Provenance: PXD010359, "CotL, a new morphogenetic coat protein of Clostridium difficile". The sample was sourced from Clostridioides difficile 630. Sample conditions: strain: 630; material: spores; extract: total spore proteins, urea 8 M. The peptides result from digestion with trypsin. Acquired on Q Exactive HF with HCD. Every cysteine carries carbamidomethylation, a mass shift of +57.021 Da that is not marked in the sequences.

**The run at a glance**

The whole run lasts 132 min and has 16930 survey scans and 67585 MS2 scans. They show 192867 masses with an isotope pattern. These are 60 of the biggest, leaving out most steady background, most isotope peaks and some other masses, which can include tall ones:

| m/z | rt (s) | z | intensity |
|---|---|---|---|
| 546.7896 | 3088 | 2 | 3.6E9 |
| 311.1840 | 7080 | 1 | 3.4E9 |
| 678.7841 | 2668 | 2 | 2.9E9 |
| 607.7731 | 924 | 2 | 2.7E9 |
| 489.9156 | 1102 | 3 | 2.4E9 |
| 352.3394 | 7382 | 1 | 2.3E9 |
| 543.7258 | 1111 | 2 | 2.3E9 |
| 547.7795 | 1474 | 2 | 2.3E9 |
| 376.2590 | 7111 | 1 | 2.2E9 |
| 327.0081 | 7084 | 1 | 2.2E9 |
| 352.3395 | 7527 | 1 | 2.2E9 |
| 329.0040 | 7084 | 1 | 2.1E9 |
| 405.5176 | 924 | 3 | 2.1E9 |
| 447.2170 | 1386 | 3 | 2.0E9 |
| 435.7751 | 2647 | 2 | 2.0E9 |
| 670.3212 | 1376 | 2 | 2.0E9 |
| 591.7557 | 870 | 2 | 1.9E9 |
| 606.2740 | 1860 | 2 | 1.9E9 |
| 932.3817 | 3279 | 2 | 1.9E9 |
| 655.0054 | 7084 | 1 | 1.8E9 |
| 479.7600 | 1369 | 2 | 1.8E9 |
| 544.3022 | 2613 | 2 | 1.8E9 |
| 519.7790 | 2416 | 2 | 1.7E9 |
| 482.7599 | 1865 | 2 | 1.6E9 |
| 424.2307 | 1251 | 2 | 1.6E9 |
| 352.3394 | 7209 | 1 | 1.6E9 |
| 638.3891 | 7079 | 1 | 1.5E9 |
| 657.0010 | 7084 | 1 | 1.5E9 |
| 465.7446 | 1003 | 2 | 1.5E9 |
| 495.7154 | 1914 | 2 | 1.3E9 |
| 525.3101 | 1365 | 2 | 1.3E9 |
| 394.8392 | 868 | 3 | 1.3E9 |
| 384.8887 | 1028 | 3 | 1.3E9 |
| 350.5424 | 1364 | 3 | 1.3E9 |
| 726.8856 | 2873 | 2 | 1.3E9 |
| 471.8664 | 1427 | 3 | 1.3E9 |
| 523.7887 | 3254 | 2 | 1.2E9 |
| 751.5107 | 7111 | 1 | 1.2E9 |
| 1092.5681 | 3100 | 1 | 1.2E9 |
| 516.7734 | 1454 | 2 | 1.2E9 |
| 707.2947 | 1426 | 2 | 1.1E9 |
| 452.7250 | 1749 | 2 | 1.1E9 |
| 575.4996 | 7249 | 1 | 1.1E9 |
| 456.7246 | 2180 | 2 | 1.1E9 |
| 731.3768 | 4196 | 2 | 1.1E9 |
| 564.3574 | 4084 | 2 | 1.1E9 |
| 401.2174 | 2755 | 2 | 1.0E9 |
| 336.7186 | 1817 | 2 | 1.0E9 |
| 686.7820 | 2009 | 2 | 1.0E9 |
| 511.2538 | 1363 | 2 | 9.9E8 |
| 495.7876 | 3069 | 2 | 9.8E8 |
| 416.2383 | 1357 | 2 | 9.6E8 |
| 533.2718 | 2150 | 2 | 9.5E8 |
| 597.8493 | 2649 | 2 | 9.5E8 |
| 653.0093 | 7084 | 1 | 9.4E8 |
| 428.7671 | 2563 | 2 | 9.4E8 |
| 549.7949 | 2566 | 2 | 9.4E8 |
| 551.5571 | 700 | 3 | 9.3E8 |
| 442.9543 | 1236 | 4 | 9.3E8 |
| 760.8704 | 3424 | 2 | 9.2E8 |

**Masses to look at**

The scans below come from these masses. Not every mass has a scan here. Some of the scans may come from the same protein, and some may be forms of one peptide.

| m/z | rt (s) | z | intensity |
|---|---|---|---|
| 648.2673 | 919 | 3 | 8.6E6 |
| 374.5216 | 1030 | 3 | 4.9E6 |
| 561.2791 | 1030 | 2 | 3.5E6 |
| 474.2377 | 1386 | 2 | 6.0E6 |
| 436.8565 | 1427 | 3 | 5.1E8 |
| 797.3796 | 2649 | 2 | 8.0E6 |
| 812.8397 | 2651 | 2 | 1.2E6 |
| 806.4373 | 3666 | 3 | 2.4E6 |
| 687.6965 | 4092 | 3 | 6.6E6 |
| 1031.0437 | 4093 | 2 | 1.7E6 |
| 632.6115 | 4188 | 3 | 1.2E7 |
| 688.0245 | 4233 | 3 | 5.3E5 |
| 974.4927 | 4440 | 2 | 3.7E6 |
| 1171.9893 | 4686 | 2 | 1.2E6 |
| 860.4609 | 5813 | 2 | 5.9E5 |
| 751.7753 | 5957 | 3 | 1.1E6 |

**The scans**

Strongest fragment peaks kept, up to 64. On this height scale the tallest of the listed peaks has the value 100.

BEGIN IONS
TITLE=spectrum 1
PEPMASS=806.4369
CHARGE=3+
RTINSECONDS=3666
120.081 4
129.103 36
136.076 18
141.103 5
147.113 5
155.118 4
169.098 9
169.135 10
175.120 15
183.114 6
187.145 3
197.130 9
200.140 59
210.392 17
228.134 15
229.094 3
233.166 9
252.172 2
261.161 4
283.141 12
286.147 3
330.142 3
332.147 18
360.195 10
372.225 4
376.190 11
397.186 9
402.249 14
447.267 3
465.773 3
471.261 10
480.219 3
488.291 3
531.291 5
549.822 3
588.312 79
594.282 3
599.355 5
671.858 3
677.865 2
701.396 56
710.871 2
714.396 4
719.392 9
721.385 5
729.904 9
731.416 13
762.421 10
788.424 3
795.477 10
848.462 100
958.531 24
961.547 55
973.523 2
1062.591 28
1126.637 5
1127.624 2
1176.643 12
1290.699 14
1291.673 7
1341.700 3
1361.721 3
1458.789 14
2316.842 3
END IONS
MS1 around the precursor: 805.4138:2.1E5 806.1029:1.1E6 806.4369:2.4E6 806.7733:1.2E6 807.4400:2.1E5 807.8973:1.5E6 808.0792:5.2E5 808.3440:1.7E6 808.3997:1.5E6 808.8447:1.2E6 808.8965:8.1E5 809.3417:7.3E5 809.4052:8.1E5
Leading candidate: NLKDKPVYPANNTLFIGEVQR selected as M+1
Estimated confidence: 99%
From: Methylene-tetrahydrofolate reductase C-terminal-like domain-containing protein (CD630_07210, Q189R7)
Fragment annotation:
ion	m/z
imm F	120.081
imm Y	136.076
int PA-28	141.103
int PA	169.098
int PV-28	169.135
y1	175.120
int PV	197.130
a2	200.140
b2	228.134
int NN	229.094
int LF-28	233.166
int LF	261.161
int PAN	283.141
y2-17	286.147
int NNT	330.142
int PVY	360.195
int KDK	372.225
int PANN	397.186
y3	402.249
b4	471.261
int KPVY	488.291
y4	531.291
y5	588.312
b5	599.355
b12^2+	677.865
y6	701.396
b13-18^2+	719.392
y13-17^2+	721.385
b7	795.477
y7	848.462
b8	958.531
y8	961.547
y17^2+	973.523
y9	1062.591
b10	1126.637
y10	1176.643
y11	1290.699
y12	1361.721
y13	1458.789

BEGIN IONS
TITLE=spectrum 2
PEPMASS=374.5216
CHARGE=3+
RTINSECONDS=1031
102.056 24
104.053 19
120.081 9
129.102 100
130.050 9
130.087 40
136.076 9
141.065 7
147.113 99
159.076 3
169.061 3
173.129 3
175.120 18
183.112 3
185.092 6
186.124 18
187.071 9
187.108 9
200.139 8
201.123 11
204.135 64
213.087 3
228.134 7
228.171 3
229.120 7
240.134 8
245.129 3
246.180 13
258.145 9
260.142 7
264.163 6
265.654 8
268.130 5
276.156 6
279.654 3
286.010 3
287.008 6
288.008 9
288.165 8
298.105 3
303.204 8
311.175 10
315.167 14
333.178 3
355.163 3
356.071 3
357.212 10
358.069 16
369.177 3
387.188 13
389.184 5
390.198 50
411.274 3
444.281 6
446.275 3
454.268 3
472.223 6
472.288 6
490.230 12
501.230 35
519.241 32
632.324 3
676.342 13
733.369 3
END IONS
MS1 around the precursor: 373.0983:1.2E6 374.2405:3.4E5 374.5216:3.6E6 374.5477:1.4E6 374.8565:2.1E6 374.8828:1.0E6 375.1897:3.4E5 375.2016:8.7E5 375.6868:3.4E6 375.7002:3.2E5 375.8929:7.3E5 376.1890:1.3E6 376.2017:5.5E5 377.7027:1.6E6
Leading candidate: MKETLEGEGK
Estimated confidence: 99%
From: Methylene-tetrahydrofolate reductase C-terminal-like domain-containing protein (CD630_07210, Q189R7)
Fragment annotation:
ion	m/z
imm E	102.056
imm M	104.053
y1-18	129.102
y1-17	130.087
y1	147.113
int EG-28	159.076
int EG-18	169.061
y2-18	186.124
int EG	187.071
y2-17	187.108
y2	204.135
int KE-18	240.134
y7^3+	245.129
int KE	258.145
b2	260.142
y3-18	315.167
y3	333.178
b3	389.184
y4	390.198
b4-18	472.223
b4	490.230
y5-18	501.230
y5	519.241
y6	632.324
y7	733.369

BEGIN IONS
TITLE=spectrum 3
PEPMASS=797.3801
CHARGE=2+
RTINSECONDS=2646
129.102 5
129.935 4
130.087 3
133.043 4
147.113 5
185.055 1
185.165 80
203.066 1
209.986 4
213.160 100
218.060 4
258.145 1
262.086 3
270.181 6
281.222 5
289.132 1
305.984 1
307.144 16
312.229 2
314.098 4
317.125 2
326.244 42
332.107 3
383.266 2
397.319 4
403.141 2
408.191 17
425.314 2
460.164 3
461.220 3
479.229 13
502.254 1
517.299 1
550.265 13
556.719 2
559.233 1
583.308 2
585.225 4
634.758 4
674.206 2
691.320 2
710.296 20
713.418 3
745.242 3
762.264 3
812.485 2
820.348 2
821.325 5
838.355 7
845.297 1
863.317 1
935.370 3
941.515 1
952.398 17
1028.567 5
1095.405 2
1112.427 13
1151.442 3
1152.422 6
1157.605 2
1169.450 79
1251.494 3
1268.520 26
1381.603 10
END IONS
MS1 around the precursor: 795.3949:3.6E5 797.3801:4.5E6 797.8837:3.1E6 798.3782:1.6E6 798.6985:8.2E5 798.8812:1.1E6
Leading candidate: LVLVGCNQCAATCK
Estimated confidence: 99%
From: Methylene-tetrahydrofolate reductase C-terminal-like domain-containing protein (CD630_07210, Q189R7)
Fragment annotation:
ion	m/z
y1-18	129.102
y1-17	130.087
imm C(cam)	133.043
y1	147.113
a2	185.165
b2	213.160
int GC	218.060
int TC	262.086
int LVG	270.181
y2-18	289.132
y2	307.144
int VLV	312.229
int VGC	317.125
b3	326.244
a4	397.319
int CNQ	403.141
y3	408.191
b4	425.314
int GCNQ	460.164
y4-18	461.220
y4	479.229
y5	550.265
y9^2+	556.719
y10^2+	585.225
y11^2+	634.758
y6	710.296
y7-18	820.348
y7-17	821.325
y7	838.355
y8-17	935.370
y8	952.398
y9-17	1095.405
y9	1112.427
y10-18	1151.442
y10-17	1152.422
y10	1169.450
y11-17	1251.494
y11	1268.520
y12	1381.603

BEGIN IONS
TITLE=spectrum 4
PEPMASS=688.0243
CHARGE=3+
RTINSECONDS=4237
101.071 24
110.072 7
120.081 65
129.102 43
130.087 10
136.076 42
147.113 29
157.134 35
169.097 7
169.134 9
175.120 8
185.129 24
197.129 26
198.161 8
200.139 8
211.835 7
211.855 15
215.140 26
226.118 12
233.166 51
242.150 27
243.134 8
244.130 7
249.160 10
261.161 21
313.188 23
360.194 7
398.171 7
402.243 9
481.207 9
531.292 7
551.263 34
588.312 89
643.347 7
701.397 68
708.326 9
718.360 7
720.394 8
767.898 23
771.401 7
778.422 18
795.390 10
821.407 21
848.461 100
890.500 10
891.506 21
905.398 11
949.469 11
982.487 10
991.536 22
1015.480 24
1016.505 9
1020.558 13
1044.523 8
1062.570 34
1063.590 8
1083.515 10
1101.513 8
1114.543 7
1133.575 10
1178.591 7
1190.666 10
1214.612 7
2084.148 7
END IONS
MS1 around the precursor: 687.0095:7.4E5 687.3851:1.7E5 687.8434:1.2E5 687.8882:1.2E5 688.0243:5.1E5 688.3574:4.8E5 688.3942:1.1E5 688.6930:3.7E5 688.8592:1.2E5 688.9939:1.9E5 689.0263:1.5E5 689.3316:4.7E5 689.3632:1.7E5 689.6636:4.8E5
Leading candidate: DKPVYPANN[+0.9840]TLFIGEVQR
Estimated confidence: 55%
Runners-up: DKPVYPAN[+0.9840]NTLFIGEVQR, 40%
The fragments leave the site open.
From: Methylene-tetrahydrofolate reductase C-terminal-like domain-containing protein (CD630_07210, Q189R7)
Fragment annotation under the best match:
ion	m/z
imm Q	101.071
imm F	120.081
imm Y	136.076
y1	175.120
b2-18	226.118
b2	244.130
a3	313.188
int PVY	360.194
int PANN[+0.9840]	398.171
y3	402.243
y4	531.292
b10^2+	551.263
y5	588.312
y6	701.397
b7	771.401
y7	848.461
b10-18	1083.515
b10	1101.513
b11	1214.612

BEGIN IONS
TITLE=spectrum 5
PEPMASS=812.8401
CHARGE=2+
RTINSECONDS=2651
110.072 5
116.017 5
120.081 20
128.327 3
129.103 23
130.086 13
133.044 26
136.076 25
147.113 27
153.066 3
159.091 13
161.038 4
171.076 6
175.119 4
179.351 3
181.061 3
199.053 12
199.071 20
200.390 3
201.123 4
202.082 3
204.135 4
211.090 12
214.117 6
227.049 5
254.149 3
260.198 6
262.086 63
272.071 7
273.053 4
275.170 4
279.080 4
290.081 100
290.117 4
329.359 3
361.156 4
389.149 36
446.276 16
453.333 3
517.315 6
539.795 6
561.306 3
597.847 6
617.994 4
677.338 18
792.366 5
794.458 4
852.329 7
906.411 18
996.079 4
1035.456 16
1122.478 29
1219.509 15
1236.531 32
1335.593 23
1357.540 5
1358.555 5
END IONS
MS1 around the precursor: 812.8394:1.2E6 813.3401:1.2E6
Leading candidate: CEVNSENDCAWIK
Estimated confidence: 99%
From: Methylene-tetrahydrofolate reductase C-terminal-like domain-containing protein (CD630_07210, Q189R7)
Fragment annotation:
ion	m/z
y1-18	129.103
y1-17	130.086
a1	133.044
y1	147.113
imm W	159.091
int NS	202.082
int VN	214.117
y2	260.198
a2	262.086
b2-18	272.071
b2	290.081
a3	361.156
b3	389.149
y3	446.276
y4	517.315
y5	677.338
y6	792.366
y7	906.411
y8	1035.456
y9	1122.478
y10-17	1219.509
y10	1236.531
y11	1335.593

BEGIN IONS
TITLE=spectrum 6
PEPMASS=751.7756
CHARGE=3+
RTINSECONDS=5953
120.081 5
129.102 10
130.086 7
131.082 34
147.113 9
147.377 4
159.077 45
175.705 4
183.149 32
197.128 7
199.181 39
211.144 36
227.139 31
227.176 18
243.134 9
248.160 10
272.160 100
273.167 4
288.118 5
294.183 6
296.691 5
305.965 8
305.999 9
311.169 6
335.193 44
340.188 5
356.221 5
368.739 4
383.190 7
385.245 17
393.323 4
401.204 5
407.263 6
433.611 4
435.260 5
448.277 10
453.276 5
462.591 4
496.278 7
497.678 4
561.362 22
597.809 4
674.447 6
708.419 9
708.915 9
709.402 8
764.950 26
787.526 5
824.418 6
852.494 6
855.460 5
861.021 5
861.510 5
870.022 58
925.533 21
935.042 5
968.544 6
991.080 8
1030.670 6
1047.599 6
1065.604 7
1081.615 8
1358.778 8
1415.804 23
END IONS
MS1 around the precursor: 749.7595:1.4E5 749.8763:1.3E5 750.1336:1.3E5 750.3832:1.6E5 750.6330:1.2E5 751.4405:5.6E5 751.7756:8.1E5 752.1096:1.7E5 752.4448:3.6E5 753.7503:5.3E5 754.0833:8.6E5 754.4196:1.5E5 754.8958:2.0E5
Leading candidate: unknown

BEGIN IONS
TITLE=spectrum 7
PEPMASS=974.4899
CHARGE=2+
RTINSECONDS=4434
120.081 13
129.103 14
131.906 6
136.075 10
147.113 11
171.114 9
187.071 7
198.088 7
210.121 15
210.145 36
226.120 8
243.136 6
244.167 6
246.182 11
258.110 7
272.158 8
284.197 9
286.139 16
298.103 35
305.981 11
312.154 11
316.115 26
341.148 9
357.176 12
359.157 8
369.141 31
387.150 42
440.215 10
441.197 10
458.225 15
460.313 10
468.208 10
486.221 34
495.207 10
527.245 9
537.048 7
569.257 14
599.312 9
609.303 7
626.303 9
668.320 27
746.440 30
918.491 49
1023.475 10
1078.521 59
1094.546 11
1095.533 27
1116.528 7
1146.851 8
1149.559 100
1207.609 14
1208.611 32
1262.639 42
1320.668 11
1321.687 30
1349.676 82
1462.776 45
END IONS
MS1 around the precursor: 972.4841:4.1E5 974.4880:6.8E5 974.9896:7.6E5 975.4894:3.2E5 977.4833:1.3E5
Leading candidate: EADAVLSLACGDGTQTIVK
Estimated confidence: 99%
From: Methylene-tetrahydrofolate reductase C-terminal-like domain-containing protein (CD630_07210, Q189R7)
Fragment annotation:
ion	m/z
y1-18	129.103
y1	147.113
int AV	171.114
int AD	187.071
y2	246.182
int ADA	258.110
int AVL	284.197
int DAV	286.139
b3-18	298.103
b3	316.115
int ADAV	357.176
a4	359.157
b4-18	369.141
b4	387.150
a5	458.225
y4	460.313
b5-18	468.208
b5	486.221
b7-18	668.320
y7	746.440
y9	918.491
y10	1078.521
y11	1149.559
y12	1262.639
y13	1349.676

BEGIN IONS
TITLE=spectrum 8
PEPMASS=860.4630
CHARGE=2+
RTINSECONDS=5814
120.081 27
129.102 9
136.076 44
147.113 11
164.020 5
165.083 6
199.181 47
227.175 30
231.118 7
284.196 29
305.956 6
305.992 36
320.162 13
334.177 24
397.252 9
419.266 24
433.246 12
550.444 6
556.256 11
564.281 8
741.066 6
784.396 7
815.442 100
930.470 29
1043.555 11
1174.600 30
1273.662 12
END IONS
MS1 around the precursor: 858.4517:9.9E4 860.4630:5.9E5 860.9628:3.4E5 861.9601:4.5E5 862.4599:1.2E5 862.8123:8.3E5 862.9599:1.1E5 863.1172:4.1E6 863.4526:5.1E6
Leading candidate: ILGYVMLDPACNLLK
Estimated confidence: 99%
From: Methylene-tetrahydrofolate reductase C-terminal-like domain-containing protein (CD630_07210, Q189R7)
Fragment annotation:
ion	m/z
y1-18	129.102
imm Y	136.076
y1	147.113
a2	199.181
b2	227.175
int VM	231.118
b3	284.196
int GYV	320.162
int LGY	334.177
int LGYV	433.246
int PACNL	556.256
y7	815.442
y8	930.470
y9	1043.555
y10	1174.600
y11	1273.662

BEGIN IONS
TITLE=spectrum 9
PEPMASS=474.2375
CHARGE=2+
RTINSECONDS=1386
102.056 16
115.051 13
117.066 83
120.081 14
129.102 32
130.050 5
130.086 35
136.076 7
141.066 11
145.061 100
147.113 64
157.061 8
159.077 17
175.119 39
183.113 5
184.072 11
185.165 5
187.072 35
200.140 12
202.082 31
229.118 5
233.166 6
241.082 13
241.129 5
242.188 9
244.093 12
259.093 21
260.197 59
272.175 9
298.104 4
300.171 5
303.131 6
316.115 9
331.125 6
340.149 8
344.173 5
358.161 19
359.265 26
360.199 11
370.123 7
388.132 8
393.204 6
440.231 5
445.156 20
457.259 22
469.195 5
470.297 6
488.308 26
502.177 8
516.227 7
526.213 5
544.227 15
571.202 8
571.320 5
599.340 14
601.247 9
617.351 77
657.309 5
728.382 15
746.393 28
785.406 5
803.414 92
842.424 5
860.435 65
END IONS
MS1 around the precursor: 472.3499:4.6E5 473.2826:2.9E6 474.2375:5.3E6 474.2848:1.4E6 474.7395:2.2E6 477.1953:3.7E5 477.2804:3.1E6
Leading candidate: SGGEEEVLK
Estimated confidence: 99%
From: Methylene-tetrahydrofolate reductase C-terminal-like domain-containing protein (CD630_07210, Q189R7)
Fragment annotation:
ion	m/z
imm E	102.056
int GG	115.051
a2	117.066
y1-18	129.102
y1-17	130.086
b2	145.061
y1	147.113
int GE-28	159.077
b3-18	184.072
int GE	187.072
b3	202.082
int EV	229.118
int EE-18	241.082
y2-18	242.188
int GGE	244.093
int EE	259.093
y2	260.197
int GEE-18	298.104
y5-18^2+	300.171
a4	303.131
int GEE	316.115
b4	331.125
int EEV-18	340.149
int EEV	358.161
y3	359.265
int EEE-18	370.123
int EEE	388.132
y7-18^2+	393.204
int GEEE	445.156
y4-18	470.297
y4	488.308
b6-18	571.202
y5-18	599.340
y5	617.351
y6-18	728.382
y6	746.393
y7-18	785.406
y7	803.414
y8-18	842.424
y8	860.435

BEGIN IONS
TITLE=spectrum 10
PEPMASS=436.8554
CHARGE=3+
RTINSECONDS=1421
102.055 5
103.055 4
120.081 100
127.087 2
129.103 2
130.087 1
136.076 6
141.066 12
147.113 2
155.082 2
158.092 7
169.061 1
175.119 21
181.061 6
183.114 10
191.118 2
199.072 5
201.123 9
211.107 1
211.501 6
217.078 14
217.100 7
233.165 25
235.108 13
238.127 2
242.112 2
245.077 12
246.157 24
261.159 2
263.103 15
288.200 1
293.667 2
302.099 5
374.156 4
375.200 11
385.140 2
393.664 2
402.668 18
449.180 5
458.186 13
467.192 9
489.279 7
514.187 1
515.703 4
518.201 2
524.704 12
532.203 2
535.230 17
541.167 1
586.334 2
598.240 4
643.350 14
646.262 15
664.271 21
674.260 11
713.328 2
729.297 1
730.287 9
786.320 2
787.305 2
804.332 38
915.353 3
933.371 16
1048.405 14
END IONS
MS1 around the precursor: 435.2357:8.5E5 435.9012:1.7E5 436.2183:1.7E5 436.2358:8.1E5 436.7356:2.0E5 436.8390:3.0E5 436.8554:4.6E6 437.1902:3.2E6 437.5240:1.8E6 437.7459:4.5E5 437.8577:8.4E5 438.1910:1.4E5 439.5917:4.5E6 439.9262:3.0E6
Leading candidate: not identified

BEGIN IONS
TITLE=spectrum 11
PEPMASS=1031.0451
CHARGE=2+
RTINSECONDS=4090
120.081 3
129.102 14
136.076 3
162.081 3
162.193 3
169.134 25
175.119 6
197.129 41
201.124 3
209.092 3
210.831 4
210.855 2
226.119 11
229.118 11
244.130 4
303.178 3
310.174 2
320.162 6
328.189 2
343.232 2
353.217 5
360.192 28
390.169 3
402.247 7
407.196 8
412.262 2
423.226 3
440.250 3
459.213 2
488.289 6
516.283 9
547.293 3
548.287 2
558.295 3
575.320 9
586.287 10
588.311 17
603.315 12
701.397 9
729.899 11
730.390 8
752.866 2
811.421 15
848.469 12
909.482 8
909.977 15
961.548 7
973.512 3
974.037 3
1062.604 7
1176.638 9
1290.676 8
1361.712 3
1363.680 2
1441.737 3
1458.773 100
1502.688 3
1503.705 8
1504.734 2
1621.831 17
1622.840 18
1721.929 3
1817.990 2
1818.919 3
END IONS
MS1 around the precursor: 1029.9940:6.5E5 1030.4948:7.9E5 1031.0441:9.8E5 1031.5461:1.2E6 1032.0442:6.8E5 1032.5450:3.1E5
Leading candidate: DKPVYPANNTLFIGEVQR
Estimated confidence: 98%
From: Methylene-tetrahydrofolate reductase C-terminal-like domain-containing protein (CD630_07210, Q189R7)
Fragment annotation:
ion	m/z
imm F	120.081
imm Y	136.076
int PV-28	169.134
y1	175.119
int PV	197.129
int EV-28	201.124
b2-18	226.119
int EV	229.118
b2	244.130
y2	303.178
int PVY	360.192
y3	402.247
b4-17	423.226
b4	440.250
int KPVY	488.289
a5	575.320
b5-17	586.287
y5	588.311
b5	603.315
y6	701.397
y14^2+	811.421
y7	848.469
y16^2+	909.482
y16^2+ isotope	909.977
y8	961.548
y9	1062.604
y10	1176.638
y11	1290.676
y12	1361.712
y13-17	1441.737
y13	1458.773
y14	1621.831
y14 isotope	1622.840

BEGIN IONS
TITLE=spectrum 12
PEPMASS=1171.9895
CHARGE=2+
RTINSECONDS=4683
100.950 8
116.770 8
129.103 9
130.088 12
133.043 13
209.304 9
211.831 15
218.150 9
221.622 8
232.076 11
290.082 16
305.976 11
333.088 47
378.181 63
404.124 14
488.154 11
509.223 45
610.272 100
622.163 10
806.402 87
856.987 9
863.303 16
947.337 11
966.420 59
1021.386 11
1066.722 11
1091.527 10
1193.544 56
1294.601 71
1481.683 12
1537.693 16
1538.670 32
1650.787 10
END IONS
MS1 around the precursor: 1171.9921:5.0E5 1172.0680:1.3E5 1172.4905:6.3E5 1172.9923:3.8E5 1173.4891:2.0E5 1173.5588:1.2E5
Leading candidate: ACGDCELGWTGGICPVTMCAK
Estimated confidence: 99%
From: Methylene-tetrahydrofolate reductase C-terminal-like domain-containing protein (CD630_07210, Q189R7)
Fragment annotation:
ion	m/z
y1-18	129.103
y1-17	130.088
imm C(cam)	133.043
y2	218.150
b2	232.076
int CE	290.082
int CGD	333.088
y3	378.181
b4	404.124
y4	509.223
y5	610.272
y7	806.402
b8	863.303
y8	966.420
y11	1193.544
y12	1294.601
y14	1537.693
y15	1650.787

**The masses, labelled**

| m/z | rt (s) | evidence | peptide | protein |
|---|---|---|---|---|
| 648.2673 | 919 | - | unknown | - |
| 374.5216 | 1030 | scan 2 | MKETLEGEGK | Methylene-tetrahydrofolate reductase C-terminal-like domain-containing protein (Q189R7) |
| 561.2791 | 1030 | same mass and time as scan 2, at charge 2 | MKETLEGEGK | Methylene-tetrahydrofolate reductase C-terminal-like domain-containing protein (Q189R7) |
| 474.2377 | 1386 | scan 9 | SGGEEEVLK | Methylene-tetrahydrofolate reductase C-terminal-like domain-containing protein (Q189R7) |
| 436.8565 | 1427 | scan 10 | unknown | - |
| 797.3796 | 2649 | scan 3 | LVLVGCNQCAATCK | Methylene-tetrahydrofolate reductase C-terminal-like domain-containing protein (Q189R7) |
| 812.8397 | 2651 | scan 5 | CEVNSENDCAWIK | Methylene-tetrahydrofolate reductase C-terminal-like domain-containing protein (Q189R7) |
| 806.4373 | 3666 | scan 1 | NLKDKPVYPANNTLFIGEVQR selected as M+1 | Methylene-tetrahydrofolate reductase C-terminal-like domain-containing protein (Q189R7) |
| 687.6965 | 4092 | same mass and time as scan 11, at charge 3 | DKPVYPANNTLFIGEVQR | Methylene-tetrahydrofolate reductase C-terminal-like domain-containing protein (Q189R7) |
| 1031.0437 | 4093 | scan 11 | DKPVYPANNTLFIGEVQR | Methylene-tetrahydrofolate reductase C-terminal-like domain-containing protein (Q189R7) |
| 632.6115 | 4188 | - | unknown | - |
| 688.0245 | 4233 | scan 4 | DKPVYPANN[+0.9840]TLFIGEVQR (site uncertain) | Methylene-tetrahydrofolate reductase C-terminal-like domain-containing protein (Q189R7) |
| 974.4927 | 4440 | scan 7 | EADAVLSLACGDGTQTIVK | Methylene-tetrahydrofolate reductase C-terminal-like domain-containing protein (Q189R7) |
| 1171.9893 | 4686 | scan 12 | ACGDCELGWTGGICPVTMCAK | Methylene-tetrahydrofolate reductase C-terminal-like domain-containing protein (Q189R7) |
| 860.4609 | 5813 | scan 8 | ILGYVMLDPACNLLK | Methylene-tetrahydrofolate reductase C-terminal-like domain-containing protein (Q189R7) |
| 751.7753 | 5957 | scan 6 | unknown | - |

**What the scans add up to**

- Scans 1, 2, 3, 4, 5, 7, 8, 9, 11 and 12: 9 peptides of Methylene-tetrahydrofolate reductase C-terminal-like domain-containing protein (CD630_07210, Q189R7). These scans cover residues 22-54, 56-70, 84-123, 133-153 and 168-180 of its 224 residues.